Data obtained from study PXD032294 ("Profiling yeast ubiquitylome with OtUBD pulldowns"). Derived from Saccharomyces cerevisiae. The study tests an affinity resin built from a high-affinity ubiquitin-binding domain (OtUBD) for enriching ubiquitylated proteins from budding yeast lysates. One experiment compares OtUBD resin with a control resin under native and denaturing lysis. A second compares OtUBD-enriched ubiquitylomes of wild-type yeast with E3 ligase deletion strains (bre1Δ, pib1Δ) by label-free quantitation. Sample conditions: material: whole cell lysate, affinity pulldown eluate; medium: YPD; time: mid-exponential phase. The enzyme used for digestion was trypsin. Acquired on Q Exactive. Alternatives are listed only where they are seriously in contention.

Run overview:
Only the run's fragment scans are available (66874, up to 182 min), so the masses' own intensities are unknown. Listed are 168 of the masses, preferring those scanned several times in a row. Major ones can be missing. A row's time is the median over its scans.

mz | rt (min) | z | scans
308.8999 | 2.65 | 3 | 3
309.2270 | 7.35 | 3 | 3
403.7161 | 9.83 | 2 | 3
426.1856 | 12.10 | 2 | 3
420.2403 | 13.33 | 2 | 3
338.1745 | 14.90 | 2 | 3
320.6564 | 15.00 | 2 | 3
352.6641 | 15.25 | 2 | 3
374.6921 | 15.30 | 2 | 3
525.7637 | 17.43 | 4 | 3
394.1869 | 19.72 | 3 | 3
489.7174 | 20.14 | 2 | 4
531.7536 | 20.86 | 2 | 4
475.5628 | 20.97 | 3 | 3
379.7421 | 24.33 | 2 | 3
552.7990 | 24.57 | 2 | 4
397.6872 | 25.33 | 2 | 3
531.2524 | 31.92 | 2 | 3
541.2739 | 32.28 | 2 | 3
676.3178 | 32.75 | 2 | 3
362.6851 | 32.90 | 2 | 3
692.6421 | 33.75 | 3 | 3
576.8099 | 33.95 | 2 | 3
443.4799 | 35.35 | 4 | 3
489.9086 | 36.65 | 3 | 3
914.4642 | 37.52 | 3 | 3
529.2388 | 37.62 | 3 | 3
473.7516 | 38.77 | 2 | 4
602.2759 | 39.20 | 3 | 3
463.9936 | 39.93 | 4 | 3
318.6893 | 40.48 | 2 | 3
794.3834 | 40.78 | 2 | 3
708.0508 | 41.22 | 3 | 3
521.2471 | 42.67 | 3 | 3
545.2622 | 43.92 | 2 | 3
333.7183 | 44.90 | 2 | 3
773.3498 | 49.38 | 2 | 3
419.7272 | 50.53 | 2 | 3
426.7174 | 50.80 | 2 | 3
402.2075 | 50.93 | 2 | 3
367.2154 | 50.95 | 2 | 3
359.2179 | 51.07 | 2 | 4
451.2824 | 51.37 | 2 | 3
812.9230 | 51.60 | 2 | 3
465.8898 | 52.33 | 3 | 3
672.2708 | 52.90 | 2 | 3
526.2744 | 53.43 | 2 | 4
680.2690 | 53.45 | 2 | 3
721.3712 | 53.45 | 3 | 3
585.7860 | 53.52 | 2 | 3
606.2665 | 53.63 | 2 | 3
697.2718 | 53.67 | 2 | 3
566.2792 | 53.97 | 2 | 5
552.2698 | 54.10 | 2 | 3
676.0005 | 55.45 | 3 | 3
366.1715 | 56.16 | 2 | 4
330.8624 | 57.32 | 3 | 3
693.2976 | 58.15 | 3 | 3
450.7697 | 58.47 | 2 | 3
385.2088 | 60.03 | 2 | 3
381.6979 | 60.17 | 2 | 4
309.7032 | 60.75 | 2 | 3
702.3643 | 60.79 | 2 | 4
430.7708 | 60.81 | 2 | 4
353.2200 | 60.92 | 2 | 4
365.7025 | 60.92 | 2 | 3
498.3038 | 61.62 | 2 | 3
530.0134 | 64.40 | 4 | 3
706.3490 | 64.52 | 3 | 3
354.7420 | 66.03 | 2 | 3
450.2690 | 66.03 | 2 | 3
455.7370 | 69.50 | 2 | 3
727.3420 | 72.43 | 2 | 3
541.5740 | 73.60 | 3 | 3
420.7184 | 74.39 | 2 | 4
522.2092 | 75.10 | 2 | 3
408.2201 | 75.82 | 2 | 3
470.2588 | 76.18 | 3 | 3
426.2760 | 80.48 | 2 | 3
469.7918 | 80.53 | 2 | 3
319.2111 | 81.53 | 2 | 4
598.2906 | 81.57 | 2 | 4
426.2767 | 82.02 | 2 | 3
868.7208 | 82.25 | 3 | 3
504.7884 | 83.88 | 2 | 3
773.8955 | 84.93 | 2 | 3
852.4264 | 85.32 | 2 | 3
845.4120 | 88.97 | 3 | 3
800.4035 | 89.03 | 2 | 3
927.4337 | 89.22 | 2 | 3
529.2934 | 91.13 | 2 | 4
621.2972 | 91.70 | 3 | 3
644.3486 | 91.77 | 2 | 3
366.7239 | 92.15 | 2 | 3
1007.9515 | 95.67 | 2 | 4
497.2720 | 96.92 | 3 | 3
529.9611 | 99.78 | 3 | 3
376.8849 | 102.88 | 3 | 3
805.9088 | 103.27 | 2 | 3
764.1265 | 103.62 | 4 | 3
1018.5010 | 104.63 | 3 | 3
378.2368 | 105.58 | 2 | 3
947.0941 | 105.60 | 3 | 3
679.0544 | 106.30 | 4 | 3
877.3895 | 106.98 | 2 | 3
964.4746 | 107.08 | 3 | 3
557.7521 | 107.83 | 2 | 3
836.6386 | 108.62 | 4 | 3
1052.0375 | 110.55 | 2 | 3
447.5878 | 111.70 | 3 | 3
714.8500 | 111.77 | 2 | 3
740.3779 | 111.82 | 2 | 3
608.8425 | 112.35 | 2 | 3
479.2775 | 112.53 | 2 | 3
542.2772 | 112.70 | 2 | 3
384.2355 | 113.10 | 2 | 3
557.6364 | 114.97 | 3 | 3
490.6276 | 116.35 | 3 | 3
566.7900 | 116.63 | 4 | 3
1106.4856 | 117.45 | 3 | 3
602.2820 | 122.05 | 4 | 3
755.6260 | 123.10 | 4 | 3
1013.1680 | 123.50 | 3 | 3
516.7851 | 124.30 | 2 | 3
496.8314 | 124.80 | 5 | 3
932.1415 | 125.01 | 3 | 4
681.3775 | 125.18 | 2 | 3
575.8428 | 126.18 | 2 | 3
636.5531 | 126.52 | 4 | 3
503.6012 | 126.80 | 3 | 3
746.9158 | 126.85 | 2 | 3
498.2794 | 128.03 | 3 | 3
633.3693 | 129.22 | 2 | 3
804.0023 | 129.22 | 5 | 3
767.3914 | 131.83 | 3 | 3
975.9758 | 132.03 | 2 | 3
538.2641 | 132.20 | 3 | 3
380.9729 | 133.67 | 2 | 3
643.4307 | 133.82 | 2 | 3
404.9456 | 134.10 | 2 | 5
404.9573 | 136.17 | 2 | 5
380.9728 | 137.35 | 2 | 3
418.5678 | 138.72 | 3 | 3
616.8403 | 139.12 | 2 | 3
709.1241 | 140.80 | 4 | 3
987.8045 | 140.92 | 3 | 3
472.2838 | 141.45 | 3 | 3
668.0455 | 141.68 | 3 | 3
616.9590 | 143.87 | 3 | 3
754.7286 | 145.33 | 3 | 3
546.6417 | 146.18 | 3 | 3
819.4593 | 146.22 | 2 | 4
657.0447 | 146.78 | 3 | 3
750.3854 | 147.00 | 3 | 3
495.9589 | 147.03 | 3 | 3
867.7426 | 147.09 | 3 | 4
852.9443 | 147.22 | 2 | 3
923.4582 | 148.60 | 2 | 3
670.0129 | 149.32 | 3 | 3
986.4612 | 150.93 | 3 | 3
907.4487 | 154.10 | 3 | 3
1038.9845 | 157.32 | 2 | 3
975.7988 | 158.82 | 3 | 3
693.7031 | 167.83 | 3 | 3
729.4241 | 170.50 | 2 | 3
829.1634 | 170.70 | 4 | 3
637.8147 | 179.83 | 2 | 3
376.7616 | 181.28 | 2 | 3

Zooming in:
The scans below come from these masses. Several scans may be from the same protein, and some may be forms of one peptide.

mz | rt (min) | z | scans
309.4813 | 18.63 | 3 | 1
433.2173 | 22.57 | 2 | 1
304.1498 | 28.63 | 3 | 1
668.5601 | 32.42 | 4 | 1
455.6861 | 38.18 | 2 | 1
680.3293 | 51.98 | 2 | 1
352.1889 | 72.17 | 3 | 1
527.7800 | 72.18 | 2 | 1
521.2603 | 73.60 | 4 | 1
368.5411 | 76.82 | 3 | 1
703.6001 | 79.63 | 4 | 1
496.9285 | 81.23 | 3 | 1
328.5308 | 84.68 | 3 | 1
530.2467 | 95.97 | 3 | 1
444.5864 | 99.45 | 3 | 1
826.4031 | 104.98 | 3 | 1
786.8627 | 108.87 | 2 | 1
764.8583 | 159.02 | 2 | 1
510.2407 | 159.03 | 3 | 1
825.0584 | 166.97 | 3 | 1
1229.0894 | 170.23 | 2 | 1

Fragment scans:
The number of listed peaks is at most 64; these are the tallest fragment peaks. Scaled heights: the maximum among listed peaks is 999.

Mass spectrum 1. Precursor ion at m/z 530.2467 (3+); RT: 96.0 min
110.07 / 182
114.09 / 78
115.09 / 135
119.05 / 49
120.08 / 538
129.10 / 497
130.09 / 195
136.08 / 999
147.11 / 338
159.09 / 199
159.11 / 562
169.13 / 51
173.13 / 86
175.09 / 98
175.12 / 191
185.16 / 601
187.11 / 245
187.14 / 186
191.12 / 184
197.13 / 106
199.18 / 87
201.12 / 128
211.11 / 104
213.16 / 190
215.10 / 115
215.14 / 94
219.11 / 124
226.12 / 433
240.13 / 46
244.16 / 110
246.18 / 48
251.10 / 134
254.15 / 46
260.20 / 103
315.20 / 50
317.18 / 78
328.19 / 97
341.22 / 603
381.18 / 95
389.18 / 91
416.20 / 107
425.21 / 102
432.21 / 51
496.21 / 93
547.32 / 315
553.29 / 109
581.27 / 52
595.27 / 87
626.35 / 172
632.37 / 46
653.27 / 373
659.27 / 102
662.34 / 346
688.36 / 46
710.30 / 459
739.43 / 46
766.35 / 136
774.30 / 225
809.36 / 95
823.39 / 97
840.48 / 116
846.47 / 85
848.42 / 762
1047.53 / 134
Identified fragments: 147.11 -> y1 +K; 381.18 -> y3 +SM(+15.99); 496.21 -> y4 +D; 659.27 -> y5 +Y; 774.30 -> y6 +D; 215.10 -> b2 +VD; 328.19 -> b3 +L; 553.29 -> b5 +PQ; 129.10 -> y1-H2O; 130.09 -> y1-NH3; 317.18 -> y3-CH4SO; 432.21 -> y4-CH4SO; 595.27 -> y5-CH4SO; 710.30 -> y6-CH4SO; 809.36 -> y7-CH4SO; 187.11 -> a2; 389.18 -> internal-PQY; 136.08 -> Imm-Y
Candidate: VDLPQYVDYDSM(+15.99)K
Match confidence: confident, 99%

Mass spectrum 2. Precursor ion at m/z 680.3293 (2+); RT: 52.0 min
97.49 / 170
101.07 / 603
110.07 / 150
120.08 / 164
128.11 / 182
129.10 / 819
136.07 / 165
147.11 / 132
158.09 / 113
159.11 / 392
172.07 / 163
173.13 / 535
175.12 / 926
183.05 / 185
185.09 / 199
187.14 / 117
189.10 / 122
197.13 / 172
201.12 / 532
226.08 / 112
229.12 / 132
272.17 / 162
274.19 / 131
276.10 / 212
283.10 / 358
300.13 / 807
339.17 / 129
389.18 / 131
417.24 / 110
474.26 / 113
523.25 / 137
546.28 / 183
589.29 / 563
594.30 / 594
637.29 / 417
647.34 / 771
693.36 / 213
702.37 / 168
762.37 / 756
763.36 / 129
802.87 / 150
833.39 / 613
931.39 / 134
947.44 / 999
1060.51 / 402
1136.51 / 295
Identified fragments: 175.12 -> y1 +R; 417.24 -> y3 +LE; 546.28 -> y4 +E; 647.34 -> y5 +T; 762.37 -> y6 +N(+0.98); 833.39 -> y7 +A; 947.44 -> y8 +N; 1060.51 -> y9 +L; 172.07 -> b2 +GN; 300.13 -> b3 +Q; 158.09 -> y1-NH3; 283.10 -> b3-NH3; 101.07 -> Imm-Q
Candidate: GNQLNAN(+0.98)TELER
Match confidence: confident, 99%

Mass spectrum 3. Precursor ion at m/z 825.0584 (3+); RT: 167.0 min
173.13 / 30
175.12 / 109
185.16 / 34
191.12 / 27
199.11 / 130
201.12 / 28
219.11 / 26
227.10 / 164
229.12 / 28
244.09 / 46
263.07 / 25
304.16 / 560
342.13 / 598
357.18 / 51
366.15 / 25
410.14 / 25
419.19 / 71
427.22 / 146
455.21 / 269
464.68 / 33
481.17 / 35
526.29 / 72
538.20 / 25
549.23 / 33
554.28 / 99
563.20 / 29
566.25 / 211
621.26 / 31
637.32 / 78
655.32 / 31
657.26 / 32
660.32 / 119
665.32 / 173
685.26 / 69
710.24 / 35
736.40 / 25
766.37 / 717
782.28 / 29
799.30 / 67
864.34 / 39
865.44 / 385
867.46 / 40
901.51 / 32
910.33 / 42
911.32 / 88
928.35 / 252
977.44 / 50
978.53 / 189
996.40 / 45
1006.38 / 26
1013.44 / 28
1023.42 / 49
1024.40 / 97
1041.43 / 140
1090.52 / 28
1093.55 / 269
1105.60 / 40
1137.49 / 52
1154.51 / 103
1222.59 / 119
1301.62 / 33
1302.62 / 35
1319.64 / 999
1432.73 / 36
Identified fragments: 175.12 -> y1 +R; 304.16 -> y2 +E; 419.19 -> y3 +D; 566.25 -> y4 +F; 665.32 -> y5 +V; 766.37 -> y6 +T; 865.44 -> y7 +V; 978.53 -> y8 +L; 1093.55 -> y9 +D; 1222.59 -> y10 +E; 1319.64 -> y11 +P; 660.32 -> y11^2; 1432.73 -> y12 +I; 219.11 -> b2 +AF; 366.15 -> b3 +M(+15.99); 481.17 -> b4 +D; 538.20 -> b5 +G; 685.26 -> b6 +F; 799.30 -> b7 +N; 928.35 -> b8 +E; 1041.43 -> b9 +L; 1154.51 -> b10 +I; 549.23 -> y4-NH3; 1302.62 -> y11-NH3; 621.26 -> b6-CH4SO; 782.28 -> b7-NH3; 864.34 -> b8-CH4SO; 910.33 -> b8-H2O; 911.32 -> b8-NH3; 977.44 -> b9-CH4SO; 1023.42 -> b9-H2O; 1024.40 -> b9-NH3; 1090.52 -> b10-CH4SO; 1137.49 -> b10-NH3; 191.12 -> a2; 1013.44 -> a9; 173.13 -> internal-VT-CO; 199.11 -> internal-PE-CO; 201.12 -> internal-VT; 227.10 -> internal-PE; 229.12 -> internal-DL; 244.09 -> internal-NE; 263.07 -> internal-M(+15.99)D; 342.13 -> internal-PED; 357.18 -> internal-NEL; 410.14 -> internal-FM(+15.99)D; 455.21 -> internal-IPED; 554.28 -> internal-PEDLV; 655.32 -> internal-PEDLVT
Candidate: AFM(+15.99)DGFNELIPEDLVTVFDER
Match confidence: confident, 99%

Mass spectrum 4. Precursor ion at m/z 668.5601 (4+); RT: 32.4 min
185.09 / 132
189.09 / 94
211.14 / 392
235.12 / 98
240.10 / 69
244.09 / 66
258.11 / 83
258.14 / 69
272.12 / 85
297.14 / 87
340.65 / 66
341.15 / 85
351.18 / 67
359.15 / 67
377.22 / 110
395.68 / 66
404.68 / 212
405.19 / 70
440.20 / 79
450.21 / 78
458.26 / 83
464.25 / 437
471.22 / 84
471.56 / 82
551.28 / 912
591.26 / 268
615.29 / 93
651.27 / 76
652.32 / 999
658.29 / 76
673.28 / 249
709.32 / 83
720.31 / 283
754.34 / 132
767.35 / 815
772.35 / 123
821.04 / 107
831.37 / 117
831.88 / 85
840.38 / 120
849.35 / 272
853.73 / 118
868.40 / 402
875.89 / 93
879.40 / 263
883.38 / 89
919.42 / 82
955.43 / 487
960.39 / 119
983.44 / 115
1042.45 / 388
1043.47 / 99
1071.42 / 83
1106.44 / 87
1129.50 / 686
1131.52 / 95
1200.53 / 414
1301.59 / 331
Identified fragments: 377.22 -> y3 +TTR; 464.25 -> y4 +S; 551.28 -> y5 +S; 652.32 -> y6 +T; 767.35 -> y7 +N(+0.98); 868.40 -> y8 +T; 955.43 -> y9 +S; 1042.45 -> y10 +S; 1129.50 -> y11 +S; 1200.53 -> y12 +A; 1301.59 -> y13 +T; 840.38 -> y17^2; 875.89 -> y18^2 +A; 983.44 -> y20^2 +SQ; 821.04 -> y25^3; 211.14 -> b2 +LP; 831.37 -> y17-H2O^2; 185.09 -> internal-PS; 189.09 -> internal-ST; 235.12 -> internal-PH; 272.12 -> internal-PSS; 359.15 -> internal-PSSS; 450.21 -> internal-PHSQ
Candidate: LPSSSPHSQAPSGHTASSSTN(+0.98)TSSTTR
Match confidence: confident, 99%

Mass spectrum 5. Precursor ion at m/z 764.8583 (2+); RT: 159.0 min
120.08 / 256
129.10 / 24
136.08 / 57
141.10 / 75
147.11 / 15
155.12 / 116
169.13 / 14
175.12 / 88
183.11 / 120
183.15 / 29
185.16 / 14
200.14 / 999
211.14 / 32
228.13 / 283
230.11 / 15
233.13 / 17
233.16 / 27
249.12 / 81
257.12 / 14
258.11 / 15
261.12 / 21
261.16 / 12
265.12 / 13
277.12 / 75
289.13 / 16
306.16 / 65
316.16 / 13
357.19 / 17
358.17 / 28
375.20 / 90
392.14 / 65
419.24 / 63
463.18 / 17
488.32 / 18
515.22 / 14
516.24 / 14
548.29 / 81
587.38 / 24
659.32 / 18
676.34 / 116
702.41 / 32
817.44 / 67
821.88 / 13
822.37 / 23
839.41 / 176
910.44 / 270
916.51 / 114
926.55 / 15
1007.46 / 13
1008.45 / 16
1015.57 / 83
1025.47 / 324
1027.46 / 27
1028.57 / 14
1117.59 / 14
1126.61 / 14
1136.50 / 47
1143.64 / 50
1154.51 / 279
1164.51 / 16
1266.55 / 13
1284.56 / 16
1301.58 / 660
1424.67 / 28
Identified fragments: 175.12 -> y1 +R; 306.16 -> y2 +M; 419.24 -> y3 +I; 548.29 -> y4 +E; 676.34 -> y5 +Q; 839.41 -> y6 +Y; 910.44 -> y7 +A; 1025.47 -> y8 +D; 1154.51 -> y9 +E; 1301.58 -> y10 +F; 228.13 -> b2 +NI; 375.20 -> b3 +F; 289.13 -> y2-NH3; 822.37 -> y6-NH3; 1007.46 -> y8-H2O; 1008.45 -> y8-NH3; 1136.50 -> y9-H2O; 1284.56 -> y10-NH3; 357.19 -> b3-H2O; 358.17 -> b3-NH3; 200.14 -> a2; 230.11 -> internal-QE-CO; 233.16 -> internal-IF-CO; 249.12 -> internal-FE-CO; 258.11 -> internal-QE; 261.16 -> internal-IF; 277.12 -> internal-FE; 392.14 -> internal-FED; 120.08 -> Imm-F; 136.08 -> Imm-Y
Candidate: NIFEDAYQEIMR
Match confidence: confident, 99%

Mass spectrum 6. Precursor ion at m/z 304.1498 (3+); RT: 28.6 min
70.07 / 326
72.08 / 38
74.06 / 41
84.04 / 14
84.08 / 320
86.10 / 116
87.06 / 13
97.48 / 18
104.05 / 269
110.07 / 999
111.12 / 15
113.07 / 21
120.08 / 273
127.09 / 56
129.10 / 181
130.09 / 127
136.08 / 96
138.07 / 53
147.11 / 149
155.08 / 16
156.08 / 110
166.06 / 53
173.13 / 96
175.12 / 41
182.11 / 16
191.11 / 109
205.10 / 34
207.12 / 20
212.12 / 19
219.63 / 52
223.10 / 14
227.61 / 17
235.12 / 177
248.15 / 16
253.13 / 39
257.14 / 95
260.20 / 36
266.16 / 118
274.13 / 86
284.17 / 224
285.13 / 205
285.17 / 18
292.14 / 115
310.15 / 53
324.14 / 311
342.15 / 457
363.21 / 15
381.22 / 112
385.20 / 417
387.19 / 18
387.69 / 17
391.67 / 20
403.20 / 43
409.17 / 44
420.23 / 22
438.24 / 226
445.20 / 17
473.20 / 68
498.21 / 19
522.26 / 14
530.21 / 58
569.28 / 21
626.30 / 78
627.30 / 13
Identified fragments: 147.11 -> y1 +K; 74.06 -> y1^2; 284.17 -> y2 +H; 381.22 -> y3 +P; 191.11 -> y3^2; 438.24 -> y4 +G; 219.63 -> y4^2; 569.28 -> y5 +M; 626.30 -> y6 +G; 387.19 -> y7^2 +F; 285.13 -> b2 +HF; 342.15 -> b3 +G; 473.20 -> b4 +M; 530.21 -> b5 +G; 129.10 -> y1-H2O; 130.09 -> y1-NH3; 266.16 -> y2-H2O; 363.21 -> y3-H2O; 420.23 -> y4-H2O; 324.14 -> b3-H2O; 257.14 -> a2; 445.20 -> a4; 127.09 -> internal-GP-CO; 155.08 -> internal-GP; 205.10 -> internal-FG; 207.12 -> internal-PH-CO; 235.12 -> internal-PH; 292.14 -> internal-GPH; 70.07 -> Imm-P; 84.08 -> Imm-K-NH3; 104.05 -> Imm-M; 110.07 -> Imm-H; 120.08 -> Imm-F
Candidate: HFGMGPHK
Match confidence: confident, 99%

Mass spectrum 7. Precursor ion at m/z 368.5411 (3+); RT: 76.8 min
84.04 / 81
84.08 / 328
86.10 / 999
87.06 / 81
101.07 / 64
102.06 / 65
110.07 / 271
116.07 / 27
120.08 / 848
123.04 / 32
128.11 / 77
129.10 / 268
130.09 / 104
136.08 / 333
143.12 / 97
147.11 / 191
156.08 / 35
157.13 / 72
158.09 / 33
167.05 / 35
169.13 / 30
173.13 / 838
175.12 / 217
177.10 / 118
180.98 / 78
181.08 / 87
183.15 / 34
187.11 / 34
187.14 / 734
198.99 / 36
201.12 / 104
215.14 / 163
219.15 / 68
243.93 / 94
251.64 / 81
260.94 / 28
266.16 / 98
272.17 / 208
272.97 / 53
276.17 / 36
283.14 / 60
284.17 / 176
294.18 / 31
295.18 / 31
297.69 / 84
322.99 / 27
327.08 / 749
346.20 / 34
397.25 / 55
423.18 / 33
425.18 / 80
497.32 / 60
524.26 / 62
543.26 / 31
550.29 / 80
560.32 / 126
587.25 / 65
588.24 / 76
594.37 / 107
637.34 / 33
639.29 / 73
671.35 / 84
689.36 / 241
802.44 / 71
Identified fragments: 147.11 -> y1 +K; 284.17 -> y2 +H; 397.25 -> y3 +I; 560.32 -> y4 +Y; 689.36 -> y5 +E; 802.44 -> y6 +L; 201.12 -> b2 +SI; 129.10 -> y1-H2O; 130.09 -> y1-NH3; 266.16 -> y2-H2O; 671.35 -> y5-H2O; 173.13 -> a2; 543.26 -> internal-EYIH; 84.04 -> Imm-E-H2O; 84.08 -> Imm-K-NH3; 86.10 -> Imm-L/I; 102.06 -> Imm-E; 110.07 -> Imm-H; 136.08 -> Imm-Y
Candidate: SITLEYIHK
Match confidence: confident, 99%

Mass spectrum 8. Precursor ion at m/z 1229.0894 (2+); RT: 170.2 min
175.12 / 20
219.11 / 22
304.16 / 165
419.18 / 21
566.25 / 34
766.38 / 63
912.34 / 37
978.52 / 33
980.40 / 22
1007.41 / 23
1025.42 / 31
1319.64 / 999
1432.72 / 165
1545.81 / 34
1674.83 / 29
Relative to scan 3, the neutral mass is about 15.99 Da lighter. Recurring here: that scan's y1, y2, y3, y4, y6, y8, y11 and y12. Shifted by that mass: that scan's b8 to 912.34, b9 to 1025.42.
Identified fragments: 175.12 -> y1 +R; 304.16 -> y2 +E; 419.18 -> y3 +D; 566.25 -> y4 +F; 766.38 -> y6 +TV; 978.52 -> y8 +LV; 1319.64 -> y11 +PED; 1432.72 -> y12 +I; 1545.81 -> y13 +L; 1674.83 -> y14 +E; 219.11 -> b2 +AF; 912.34 -> b8; 1025.42 -> b9 +L; 1007.41 -> b9-H2O
Candidate: AFMDGFNELIPEDLVTVFDER
Match confidence: confident, 99%

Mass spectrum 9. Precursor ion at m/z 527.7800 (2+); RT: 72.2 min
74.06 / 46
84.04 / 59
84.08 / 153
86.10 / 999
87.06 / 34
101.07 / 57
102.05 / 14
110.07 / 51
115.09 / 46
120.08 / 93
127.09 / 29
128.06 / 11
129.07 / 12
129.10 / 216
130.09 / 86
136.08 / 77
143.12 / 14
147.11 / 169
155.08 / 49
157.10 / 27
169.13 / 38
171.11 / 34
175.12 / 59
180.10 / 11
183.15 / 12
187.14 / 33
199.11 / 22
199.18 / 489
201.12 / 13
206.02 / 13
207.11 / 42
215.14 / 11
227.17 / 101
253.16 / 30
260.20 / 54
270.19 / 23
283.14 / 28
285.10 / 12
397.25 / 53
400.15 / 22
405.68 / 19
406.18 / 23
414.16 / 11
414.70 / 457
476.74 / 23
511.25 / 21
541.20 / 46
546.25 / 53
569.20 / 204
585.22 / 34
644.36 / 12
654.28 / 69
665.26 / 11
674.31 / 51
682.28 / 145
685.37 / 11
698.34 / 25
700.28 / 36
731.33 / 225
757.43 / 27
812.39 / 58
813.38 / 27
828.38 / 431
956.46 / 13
Identified fragments: 147.11 -> y1 +K; 260.20 -> y2 +I; 397.25 -> y3 +H; 546.25 -> y4 +C(+45.99); 674.31 -> y5 +Q; 731.33 -> y6 +G; 828.38 -> y7 +P; 414.70 -> y7^2; 227.17 -> b2 +IL; 129.10 -> y1-H2O; 130.09 -> y1-NH3; 406.18 -> y7-NH3^2; 199.18 -> a2; 127.09 -> internal-PG-CO; 155.08 -> internal-PG; 283.14 -> internal-PGQ; 400.15 -> internal-C(+45.99)HI; 569.20 -> internal-PGQC(+45.99)H; 682.28 -> internal-PGQC(+45.99)HI; 84.04 -> Imm-Q-NH3; 84.08 -> Imm-K-NH3; 86.10 -> Imm-L/I; 101.07 -> Imm-Q; 110.07 -> Imm-H
Candidate: ILPGQC(+45.99)HIK
Match confidence: confident, 99%

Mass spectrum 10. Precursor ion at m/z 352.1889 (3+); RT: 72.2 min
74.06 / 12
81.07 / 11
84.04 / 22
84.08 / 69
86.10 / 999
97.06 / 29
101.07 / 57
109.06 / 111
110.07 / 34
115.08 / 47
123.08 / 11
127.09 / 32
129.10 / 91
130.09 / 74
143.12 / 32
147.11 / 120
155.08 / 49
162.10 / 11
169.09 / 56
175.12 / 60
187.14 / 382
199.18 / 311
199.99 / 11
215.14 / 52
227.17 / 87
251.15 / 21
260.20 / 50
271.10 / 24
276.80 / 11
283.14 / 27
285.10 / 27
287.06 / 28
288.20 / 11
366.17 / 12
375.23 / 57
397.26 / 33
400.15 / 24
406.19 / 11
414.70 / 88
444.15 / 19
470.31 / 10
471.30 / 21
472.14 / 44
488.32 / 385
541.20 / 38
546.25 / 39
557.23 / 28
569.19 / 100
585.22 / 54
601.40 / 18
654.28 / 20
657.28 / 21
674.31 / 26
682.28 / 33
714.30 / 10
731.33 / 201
The same neutral mass as scan 9, in a different charge state and at about the same time. The peaks in common include scan 9's b2, y1, y2, y3, y4, y5, y6 and y7^2.
Identified fragments: 147.11 -> y1 +K; 74.06 -> y1^2; 260.20 -> y2 +I; 397.26 -> y3 +H; 546.25 -> y4 +C(+45.99); 674.31 -> y5 +Q; 731.33 -> y6 +G; 366.17 -> y6^2; 414.70 -> y7^2 +P; 276.80 -> y7^3; 227.17 -> b2 +IL; 129.10 -> y1-H2O; 130.09 -> y1-NH3; 657.28 -> y5-NH3; 714.30 -> y6-NH3; 406.19 -> y7-NH3^2; 199.18 -> a2; 127.09 -> internal-PG-CO; 155.08 -> internal-PG; 251.15 -> internal-HI; 283.14 -> internal-PGQ; 287.06 -> internal-C(+45.99)H; 400.15 -> internal-C(+45.99)HI; 472.14 -> internal-GQC(+45.99)H; 569.19 -> internal-PGQC(+45.99)H; 682.28 -> internal-PGQC(+45.99)HI; 84.04 -> Imm-Q-NH3; 84.08 -> Imm-K-NH3; 86.10 -> Imm-L/I; 101.07 -> Imm-Q; 110.07 -> Imm-H
Candidate: ILPGQC(+45.99)HIK
Match confidence: confident, 99%

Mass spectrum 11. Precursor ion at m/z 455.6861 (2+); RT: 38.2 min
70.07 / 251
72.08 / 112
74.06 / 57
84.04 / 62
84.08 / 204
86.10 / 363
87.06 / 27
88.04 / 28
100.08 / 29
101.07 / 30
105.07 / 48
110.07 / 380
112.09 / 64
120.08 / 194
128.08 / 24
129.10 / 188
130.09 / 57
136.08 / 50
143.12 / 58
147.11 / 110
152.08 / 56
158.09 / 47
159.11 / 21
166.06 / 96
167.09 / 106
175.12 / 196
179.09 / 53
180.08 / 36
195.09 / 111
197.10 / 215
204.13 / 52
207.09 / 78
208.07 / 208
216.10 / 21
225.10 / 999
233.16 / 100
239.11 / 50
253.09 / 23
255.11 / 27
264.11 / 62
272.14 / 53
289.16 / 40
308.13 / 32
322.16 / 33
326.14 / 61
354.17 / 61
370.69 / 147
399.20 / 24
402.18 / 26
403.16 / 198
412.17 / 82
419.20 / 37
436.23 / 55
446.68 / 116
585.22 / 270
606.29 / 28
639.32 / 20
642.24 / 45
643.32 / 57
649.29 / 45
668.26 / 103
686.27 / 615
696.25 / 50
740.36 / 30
Identified fragments: 175.12 -> y1 +R; 289.16 -> y2 +N; 436.23 -> y3 +F; 585.22 -> y4 +C(+45.99); 686.27 -> y5 +T; 412.17 -> y6^2 +H; 225.10 -> b2 +SH; 326.14 -> b3 +T; 158.09 -> y1-NH3; 272.14 -> y2-NH3; 419.20 -> y3-NH3; 668.26 -> y5-H2O; 403.16 -> y6-H2O^2; 207.09 -> b2-H2O; 308.13 -> b3-H2O; 197.10 -> a2; 446.68 -> parent-H2O^2; 239.11 -> internal-HT; 74.06 -> Imm-T; 87.06 -> Imm-N; 110.07 -> Imm-H; 112.09 -> Imm-R-NH3; 120.08 -> Imm-F
Candidate: SHTC(+45.99)FNR
Match confidence: confident, 99%

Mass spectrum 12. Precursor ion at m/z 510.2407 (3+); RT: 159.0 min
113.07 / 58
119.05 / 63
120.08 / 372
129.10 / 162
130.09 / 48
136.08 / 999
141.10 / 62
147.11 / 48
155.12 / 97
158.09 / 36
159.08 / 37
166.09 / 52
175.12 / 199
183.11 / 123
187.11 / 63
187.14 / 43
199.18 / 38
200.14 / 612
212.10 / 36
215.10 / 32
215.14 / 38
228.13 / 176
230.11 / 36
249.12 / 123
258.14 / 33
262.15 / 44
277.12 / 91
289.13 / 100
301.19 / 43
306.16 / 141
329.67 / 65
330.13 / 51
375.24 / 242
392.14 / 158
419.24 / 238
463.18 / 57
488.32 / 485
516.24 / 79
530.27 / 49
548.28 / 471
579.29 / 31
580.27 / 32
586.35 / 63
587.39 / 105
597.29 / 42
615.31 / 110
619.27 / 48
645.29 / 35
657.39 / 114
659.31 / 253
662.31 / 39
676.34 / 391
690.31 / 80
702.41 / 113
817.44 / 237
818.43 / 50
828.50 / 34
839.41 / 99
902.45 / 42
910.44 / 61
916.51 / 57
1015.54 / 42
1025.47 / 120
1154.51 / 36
Same neutral mass as scan 5, at another charge and at about the same time. Shared peaks include scan 5's y2, y3, y4, y5, y6, y7, y8 and y9.
Identified fragments: 175.12 -> y1 +R; 306.16 -> y2 +M; 419.24 -> y3 +I; 548.28 -> y4 +E; 676.34 -> y5 +Q; 839.41 -> y6 +Y; 910.44 -> y7 +A; 1025.47 -> y8 +D; 1154.51 -> y9 +E; 228.13 -> b2 +NI; 619.27 -> b5 +FED; 690.31 -> b6 +A; 158.09 -> y1-NH3; 289.13 -> y2-NH3; 530.27 -> y4-H2O; 659.31 -> y5-NH3; 329.67 -> y5-H2O^2; 200.14 -> a2; 662.31 -> a6; 249.12 -> internal-FE-CO; 277.12 -> internal-FE; 392.14 -> internal-FED; 463.18 -> internal-FEDA; 120.08 -> Imm-F; 136.08 -> Imm-Y
Candidate: NIFEDAYQEIMR
Match confidence: confident, 99%

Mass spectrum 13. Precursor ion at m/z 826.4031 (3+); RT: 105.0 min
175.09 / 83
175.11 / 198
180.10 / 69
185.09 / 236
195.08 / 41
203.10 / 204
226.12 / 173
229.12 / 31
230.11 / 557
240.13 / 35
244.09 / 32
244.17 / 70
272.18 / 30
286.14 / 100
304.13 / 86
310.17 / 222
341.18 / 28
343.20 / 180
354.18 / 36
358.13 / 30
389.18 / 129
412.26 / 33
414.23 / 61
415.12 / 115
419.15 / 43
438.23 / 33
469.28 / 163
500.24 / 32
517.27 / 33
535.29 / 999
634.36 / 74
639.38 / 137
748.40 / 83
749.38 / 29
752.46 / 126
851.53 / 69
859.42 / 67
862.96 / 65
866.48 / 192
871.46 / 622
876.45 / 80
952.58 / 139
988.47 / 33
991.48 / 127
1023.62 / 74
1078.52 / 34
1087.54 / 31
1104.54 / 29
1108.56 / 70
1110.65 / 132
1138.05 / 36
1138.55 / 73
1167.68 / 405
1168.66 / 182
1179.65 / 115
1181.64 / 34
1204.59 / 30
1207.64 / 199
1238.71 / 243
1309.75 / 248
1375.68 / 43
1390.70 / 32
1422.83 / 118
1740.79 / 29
Identified fragments: 310.17 -> y2 +YK; 438.23 -> y3 +Q; 535.29 -> y4 +P; 634.36 -> y5 +V; 748.40 -> y6 +N; 876.45 -> y7 +Q; 991.48 -> y8 +D; 1375.68 -> y12; 871.46 -> y15^2 +PRL; 1138.05 -> y19^2; 203.10 -> b2 +TT; 517.27 -> y4-H2O; 1078.52 -> y18-H2O^2; 185.09 -> b2-H2O; 286.14 -> b3-H2O; 175.11 -> a2; 226.12 -> internal-PQ; 229.12 -> internal-LD; 244.09 -> internal-DQ; 304.13 -> internal-TW(+15.99); 358.13 -> internal-DQN; 389.18 -> internal-PQY; 419.15 -> internal-TW(+15.99)D; 1138.55 -> y19^2 13C
Candidate: TTTW(+15.99)DDPRLPSSLDQNVPQYK
Match confidence: leaning, 70%

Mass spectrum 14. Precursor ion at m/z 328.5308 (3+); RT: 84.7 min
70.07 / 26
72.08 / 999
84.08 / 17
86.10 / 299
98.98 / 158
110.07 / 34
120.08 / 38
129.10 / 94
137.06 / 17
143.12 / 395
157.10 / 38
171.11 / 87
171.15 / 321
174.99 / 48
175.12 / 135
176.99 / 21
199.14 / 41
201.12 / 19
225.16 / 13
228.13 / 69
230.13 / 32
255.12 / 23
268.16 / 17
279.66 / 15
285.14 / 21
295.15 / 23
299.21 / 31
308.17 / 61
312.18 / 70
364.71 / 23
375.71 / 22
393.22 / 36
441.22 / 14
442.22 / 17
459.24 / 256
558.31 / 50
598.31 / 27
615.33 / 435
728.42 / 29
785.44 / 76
Identified fragments: 175.12 -> y1 +R; 312.18 -> y2 +H; 459.24 -> y3 +F; 230.13 -> y3^2; 558.31 -> y4 +V; 279.66 -> y4^2; 615.33 -> y5 +G; 308.17 -> y5^2; 728.42 -> y6 +L; 364.71 -> y6^2; 785.44 -> y7 +G; 393.22 -> y7^2; 199.14 -> b2 +VV; 295.15 -> y2-NH3; 442.22 -> y3-NH3; 598.31 -> y5-NH3; 171.15 -> a2; 129.10 -> internal-VG-CO; 143.12 -> internal-GL-CO; 157.10 -> internal-VG; 171.11 -> internal-GL; 228.13 -> internal-GLG; 285.14 -> internal-FH; 441.22 -> internal-GVFH; 72.08 -> Imm-V; 86.10 -> Imm-L/I; 110.07 -> Imm-H; 120.08 -> Imm-F
Candidate: VVGLGVFHR
Match confidence: confident, 99%

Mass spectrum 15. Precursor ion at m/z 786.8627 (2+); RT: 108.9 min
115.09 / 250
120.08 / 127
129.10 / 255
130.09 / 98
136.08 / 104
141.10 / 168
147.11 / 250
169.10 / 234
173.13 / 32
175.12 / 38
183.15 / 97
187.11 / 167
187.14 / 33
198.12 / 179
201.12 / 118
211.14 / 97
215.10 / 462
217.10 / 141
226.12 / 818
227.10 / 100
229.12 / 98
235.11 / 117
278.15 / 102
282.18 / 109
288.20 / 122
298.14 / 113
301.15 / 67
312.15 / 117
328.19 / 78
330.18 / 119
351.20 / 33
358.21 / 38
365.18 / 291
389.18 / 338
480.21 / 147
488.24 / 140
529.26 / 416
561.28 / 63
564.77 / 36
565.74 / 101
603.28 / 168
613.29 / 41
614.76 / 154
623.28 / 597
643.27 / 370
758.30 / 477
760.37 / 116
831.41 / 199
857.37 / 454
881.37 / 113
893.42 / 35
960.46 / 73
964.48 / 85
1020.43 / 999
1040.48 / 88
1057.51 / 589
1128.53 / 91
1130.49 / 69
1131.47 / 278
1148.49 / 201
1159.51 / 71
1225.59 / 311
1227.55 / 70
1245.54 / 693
Compared with scan 1, this peptide measures about 16.01 Da lighter. The peaks in common include that scan's b2, b3 and y1. Shifted by that mass: scan 1's y4 to 480.21, y5 to 643.27, y6 to 758.30.
Identified fragments: 147.11 -> y1 +K; 278.15 -> y2 +M; 365.18 -> y3 +S; 480.21 -> y4 +D; 643.27 -> y5 +Y; 758.30 -> y6 +D; 857.37 -> y7 +V; 1020.43 -> y8 +Y; 1148.49 -> y9 +Q; 1245.54 -> y10 +P; 623.28 -> y10^2; 215.10 -> b2 +VD; 328.19 -> b3 +L; 129.10 -> y1-H2O; 130.09 -> y1-NH3; 1130.49 -> y9-H2O; 1131.47 -> y9-NH3; 565.74 -> y9-H2O^2; 614.76 -> y10-NH3^2; 187.11 -> a2; 183.15 -> internal-LP-CO; 198.12 -> internal-PQ-CO; 201.12 -> internal-DL-CO; 211.14 -> internal-LP; 226.12 -> internal-PQ; 229.12 -> internal-DL; 389.18 -> internal-PQY; 603.28 -> internal-PQYVD; 136.08 -> Imm-Y
Candidate: VDLPQYVDYDSMK
Match confidence: confident, 99%

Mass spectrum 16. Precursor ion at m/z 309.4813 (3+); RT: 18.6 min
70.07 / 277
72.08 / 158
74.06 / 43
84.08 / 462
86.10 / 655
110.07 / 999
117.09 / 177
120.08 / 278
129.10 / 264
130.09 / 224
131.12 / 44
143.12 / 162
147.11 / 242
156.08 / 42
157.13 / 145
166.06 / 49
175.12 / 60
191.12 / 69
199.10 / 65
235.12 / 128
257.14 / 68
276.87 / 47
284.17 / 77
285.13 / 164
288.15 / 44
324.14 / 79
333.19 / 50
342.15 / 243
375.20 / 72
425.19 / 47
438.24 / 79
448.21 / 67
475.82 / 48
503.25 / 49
Relative to scan 6, the neutral mass is about 15.99 Da heavier. Recurring here: that scan's b2, b3, y1, y1^2, y2, y3^2 and y4.
Identified fragments: 147.11 -> y1 +K; 74.06 -> y1^2; 284.17 -> y2 +H; 191.12 -> y3^2 +P; 438.24 -> y4 +G; 285.13 -> b2 +HF; 342.15 -> b3 +G; 129.10 -> y1-H2O; 130.09 -> y1-NH3; 324.14 -> b3-H2O; 425.19 -> b4-CH4SO; 257.14 -> a2; 288.15 -> parent-CH4SO^3; 235.12 -> internal-PH; 70.07 -> Imm-P; 84.08 -> Imm-K-NH3; 110.07 -> Imm-H; 120.08 -> Imm-F
Candidate: HFGM(+15.99)GPHK
Match confidence: confident, 99%

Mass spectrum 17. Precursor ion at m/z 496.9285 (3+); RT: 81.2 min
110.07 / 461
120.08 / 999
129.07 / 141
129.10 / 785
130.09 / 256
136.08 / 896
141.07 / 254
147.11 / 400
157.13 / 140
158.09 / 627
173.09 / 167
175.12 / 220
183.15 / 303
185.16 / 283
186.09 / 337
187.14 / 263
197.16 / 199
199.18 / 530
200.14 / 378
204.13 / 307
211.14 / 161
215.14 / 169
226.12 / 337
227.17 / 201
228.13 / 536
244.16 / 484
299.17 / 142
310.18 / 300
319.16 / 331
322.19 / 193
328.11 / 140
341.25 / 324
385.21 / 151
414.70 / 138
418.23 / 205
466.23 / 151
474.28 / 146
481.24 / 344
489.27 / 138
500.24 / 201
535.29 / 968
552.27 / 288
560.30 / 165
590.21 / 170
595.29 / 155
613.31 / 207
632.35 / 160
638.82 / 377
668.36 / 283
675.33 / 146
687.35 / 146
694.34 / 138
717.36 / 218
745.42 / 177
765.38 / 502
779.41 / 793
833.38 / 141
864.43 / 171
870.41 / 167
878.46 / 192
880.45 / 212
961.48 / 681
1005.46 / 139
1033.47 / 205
Identified fragments: 147.11 -> y1 +K; 310.18 -> y2 +Y; 535.29 -> y4 +PQ; 211.14 -> b2 +LP; 385.21 -> b4 +SS; 613.31 -> b6 +LD; 129.10 -> y1-H2O; 130.09 -> y1-NH3; 183.15 -> a2; 136.08 -> Imm-Y
Candidate: LPSSLDQNVPQYK
Match confidence: confident, 99%

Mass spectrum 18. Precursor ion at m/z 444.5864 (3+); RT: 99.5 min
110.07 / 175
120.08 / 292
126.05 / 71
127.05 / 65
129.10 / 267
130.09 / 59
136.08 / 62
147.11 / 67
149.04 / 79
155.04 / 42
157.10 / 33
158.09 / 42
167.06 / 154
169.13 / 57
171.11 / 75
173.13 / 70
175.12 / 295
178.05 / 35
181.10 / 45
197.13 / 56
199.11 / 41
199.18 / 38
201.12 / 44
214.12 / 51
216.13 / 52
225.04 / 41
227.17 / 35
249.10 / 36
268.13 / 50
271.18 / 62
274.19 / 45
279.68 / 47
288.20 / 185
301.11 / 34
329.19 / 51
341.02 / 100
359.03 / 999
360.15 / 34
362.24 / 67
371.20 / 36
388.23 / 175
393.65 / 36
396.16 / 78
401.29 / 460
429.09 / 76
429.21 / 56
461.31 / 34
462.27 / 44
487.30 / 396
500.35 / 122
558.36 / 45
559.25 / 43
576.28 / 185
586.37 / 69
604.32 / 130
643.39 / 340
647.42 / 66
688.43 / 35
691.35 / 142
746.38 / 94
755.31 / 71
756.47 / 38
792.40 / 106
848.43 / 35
Identified fragments: 175.12 -> y1 +R; 274.19 -> y2 +V; 388.23 -> y3 +N; 487.30 -> y4 +V; 586.37 -> y5 +V; 643.39 -> y6 +G; 756.47 -> y7 +L; 429.21 -> b4; 576.28 -> b5 +F; 746.38 -> b7 +LG; 158.09 -> y1-NH3; 371.20 -> y3-NH3; 559.25 -> b5-NH3; 216.13 -> a2; 301.11 -> internal-DQG; 120.08 -> Imm-F
Candidate: KDQGFLGVVNVR
Match confidence: confident, 99%

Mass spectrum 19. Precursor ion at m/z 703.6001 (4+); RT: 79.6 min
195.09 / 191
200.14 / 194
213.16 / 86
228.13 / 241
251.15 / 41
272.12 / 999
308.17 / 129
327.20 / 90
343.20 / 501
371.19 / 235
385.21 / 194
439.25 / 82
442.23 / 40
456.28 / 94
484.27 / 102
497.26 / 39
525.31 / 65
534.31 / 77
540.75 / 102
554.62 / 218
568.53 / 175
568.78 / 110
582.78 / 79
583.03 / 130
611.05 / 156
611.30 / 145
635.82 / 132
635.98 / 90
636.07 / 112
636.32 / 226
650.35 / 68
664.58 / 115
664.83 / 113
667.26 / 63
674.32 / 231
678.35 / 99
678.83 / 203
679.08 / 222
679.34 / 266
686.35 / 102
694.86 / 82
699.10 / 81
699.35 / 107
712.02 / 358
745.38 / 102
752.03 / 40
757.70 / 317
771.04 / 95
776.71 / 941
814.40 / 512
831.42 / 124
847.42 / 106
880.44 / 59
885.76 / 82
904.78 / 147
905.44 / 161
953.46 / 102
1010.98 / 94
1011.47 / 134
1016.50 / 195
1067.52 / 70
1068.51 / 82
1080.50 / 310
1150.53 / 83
Identified fragments: 694.86 -> y12^2; 745.38 -> y13^2 +T; 497.26 -> y13^3; 831.42 -> y15^2 +TA; 554.62 -> y15^3; 953.46 -> y17^2 +ED; 635.98 -> y17^3; 1010.98 -> y18^2 +D; 674.32 -> y18^3; 1067.52 -> y19^2 +L; 712.02 -> y19^3; 757.70 -> y20^3 +H; 776.71 -> y21^3 +G; 814.40 -> y22^3 +L; 847.42 -> y23^3 +V; 635.82 -> y23^4; 885.76 -> y24^3 +D; 664.58 -> y24^4; 904.78 -> y25^3 +G; 678.83 -> y25^4; 272.12 -> b3 +VGD; 371.19 -> b4 +V; 484.27 -> b5 +L; 678.35 -> b7 +GH; 1150.53 -> b11; 686.35 -> y12-NH3^2; 880.44 -> y16-NH3^2; 343.20 -> a4; 456.28 -> a5; 699.10 -> parent-H2O^4; 699.35 -> parent-NH3^4; 195.09 -> internal-GH; 213.16 -> internal-VL; 251.15 -> internal-HL; 308.17 -> internal-LGH; 385.21 -> internal-GDVL; 636.07 -> y23^4 13C; 636.32 -> y23^4 13C2; 664.83 -> y24^4 13C; 679.08 -> y25^4 13C; 679.34 -> y25^4 13C2
Candidate: VGDVLGHLDEDTATSSGRPREETITR
Match confidence: fairly confident, 90%

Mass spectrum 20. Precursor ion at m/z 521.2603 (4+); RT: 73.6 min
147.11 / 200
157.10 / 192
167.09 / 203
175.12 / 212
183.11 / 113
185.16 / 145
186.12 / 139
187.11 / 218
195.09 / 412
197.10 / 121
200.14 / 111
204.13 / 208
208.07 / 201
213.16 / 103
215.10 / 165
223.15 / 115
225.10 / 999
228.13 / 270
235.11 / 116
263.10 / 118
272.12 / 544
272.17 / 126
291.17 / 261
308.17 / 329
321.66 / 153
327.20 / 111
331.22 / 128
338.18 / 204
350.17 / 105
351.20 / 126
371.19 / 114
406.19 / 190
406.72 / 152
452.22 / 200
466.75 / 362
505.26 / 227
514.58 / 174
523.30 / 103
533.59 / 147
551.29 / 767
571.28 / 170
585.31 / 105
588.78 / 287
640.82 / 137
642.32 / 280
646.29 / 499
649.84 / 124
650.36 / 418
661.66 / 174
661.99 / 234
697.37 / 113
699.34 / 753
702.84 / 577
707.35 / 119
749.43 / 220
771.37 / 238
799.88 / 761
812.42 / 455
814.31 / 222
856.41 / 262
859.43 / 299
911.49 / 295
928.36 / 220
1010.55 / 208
Against scan 19, this peptide measures about 729.36 Da lighter. Shared peaks include scan 19's b3 and b4. Moved by the same mass, divided by the ion's charge: scan 19's y15^2 to 466.75 (y9^2 here), y17^2 to 588.78 (y11^2 here), y18^2 to 646.29 (y12^2 here), y19^2 to 702.84 (y13^2 here), y20^3 to 514.58 (y14^3 here).
Identified fragments: 175.12 -> y1 +R; 272.17 -> y2 +P; 466.75 -> y9^2; 588.78 -> y11^2 +ED; 646.29 -> y12^2 +D; 702.84 -> y13^2 +L; 771.37 -> y14^2 +H; 514.58 -> y14^3; 799.88 -> y15^2 +G; 533.59 -> y15^3; 856.41 -> y16^2 +L; 571.28 -> y16^3; 661.66 -> y19^3 +GDV; 157.10 -> b2 +VG; 272.12 -> b3 +D; 371.19 -> b4 +V; 308.17 -> internal-LGH; 661.99 -> y19^3 13C
Candidate: VGDVLGHLDEDTATSSGRPR
Match confidence: confident, 99%

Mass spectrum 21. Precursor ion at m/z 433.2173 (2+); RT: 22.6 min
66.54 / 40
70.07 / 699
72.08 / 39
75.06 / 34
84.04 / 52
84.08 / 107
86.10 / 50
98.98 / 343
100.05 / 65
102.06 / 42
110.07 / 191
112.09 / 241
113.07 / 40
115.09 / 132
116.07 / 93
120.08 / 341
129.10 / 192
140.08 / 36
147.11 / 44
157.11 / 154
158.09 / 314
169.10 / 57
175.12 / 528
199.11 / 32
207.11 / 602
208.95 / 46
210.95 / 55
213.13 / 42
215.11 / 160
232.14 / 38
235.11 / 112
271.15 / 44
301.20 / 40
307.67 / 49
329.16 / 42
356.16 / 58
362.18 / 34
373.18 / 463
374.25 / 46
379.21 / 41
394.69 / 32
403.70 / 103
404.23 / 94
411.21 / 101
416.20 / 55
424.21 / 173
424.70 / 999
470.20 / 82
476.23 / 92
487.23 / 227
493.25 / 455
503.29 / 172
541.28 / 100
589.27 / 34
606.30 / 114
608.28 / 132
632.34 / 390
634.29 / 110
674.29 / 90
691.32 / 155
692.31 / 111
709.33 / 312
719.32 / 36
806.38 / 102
Identified fragments: 175.12 -> y1 +R; 232.14 -> y2 +G; 379.21 -> y3 +F; 493.25 -> y4 +N; 608.28 -> y5 +D; 709.33 -> y6 +T; 373.18 -> b3 +RTD; 487.23 -> b4 +N; 634.29 -> b5 +F; 691.32 -> b6 +G; 157.11 -> y1-H2O; 158.09 -> y1-NH3; 215.11 -> y2-NH3; 362.18 -> y3-NH3; 476.23 -> y4-NH3; 692.31 -> y6-NH3; 356.16 -> b3-NH3; 470.20 -> b4-NH3; 674.29 -> b6-NH3; 606.30 -> a5; 424.21 -> parent-H2O^2; 424.70 -> parent-NH3^2; 112.09 -> Imm-R-NH3; 120.08 -> Imm-F
Candidate: RTDNFGR
Match confidence: confident, 99%

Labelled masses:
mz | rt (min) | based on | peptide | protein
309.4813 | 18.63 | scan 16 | HFGM(+15.99)GPHK | RPL18B
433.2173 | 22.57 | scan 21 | RTDNFGR | RSP5
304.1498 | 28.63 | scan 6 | HFGMGPHK | RPL18B
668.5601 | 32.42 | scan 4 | LPSSSPHSQAPSGHTASSSTN(+0.98)TSSTTR | RSP5
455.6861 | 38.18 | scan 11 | SHTC(+45.99)FNR | RSP5
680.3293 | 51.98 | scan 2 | GNQLNAN(+0.98)TELER | RSP5
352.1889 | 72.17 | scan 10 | ILPGQC(+45.99)HIK | RSP5
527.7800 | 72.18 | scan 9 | ILPGQC(+45.99)HIK | RSP5
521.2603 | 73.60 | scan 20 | VGDVLGHLDEDTATSSGRPR | RSP5
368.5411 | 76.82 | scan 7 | SITLEYIHK | SSY5
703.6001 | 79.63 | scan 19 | VGDVLGHLDEDTATSSGRPREETITR | RSP5
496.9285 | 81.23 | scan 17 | LPSSLDQNVPQYK | RSP5
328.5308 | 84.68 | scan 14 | VVGLGVFHR | RSP5
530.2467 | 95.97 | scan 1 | VDLPQYVDYDSM(+15.99)K | RSP5
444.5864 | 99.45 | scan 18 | KDQGFLGVVNVR | RSP5
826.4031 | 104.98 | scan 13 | TTTW(+15.99)DDPRLPSSLDQNVPQYK (uncertain) | RSP5, if the peptide is right
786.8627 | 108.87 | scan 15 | VDLPQYVDYDSMK | RSP5
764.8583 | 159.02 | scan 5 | NIFEDAYQEIMR | RSP5
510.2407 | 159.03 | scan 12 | NIFEDAYQEIMR | RSP5
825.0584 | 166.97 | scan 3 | AFM(+15.99)DGFNELIPEDLVTVFDER | RSP5
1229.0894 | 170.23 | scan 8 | AFMDGFNELIPEDLVTVFDER | RSP5

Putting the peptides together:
- Scans 1, 2, 3, 4, 5, 8, 9, 10, 11, 12, 14, 15, 17, 18, 19, 20 and 21: 13 peptides of E3 ubiquitin-protein ligase RSP5 (RSP5, P39940). These scans cover residues 79-116, 138-164, 238-244, 270-281, 420-432, 450-458, 463-474, 551-559, 662-682 and 774-793 of its 809 residues. Scan 13 may belong here too.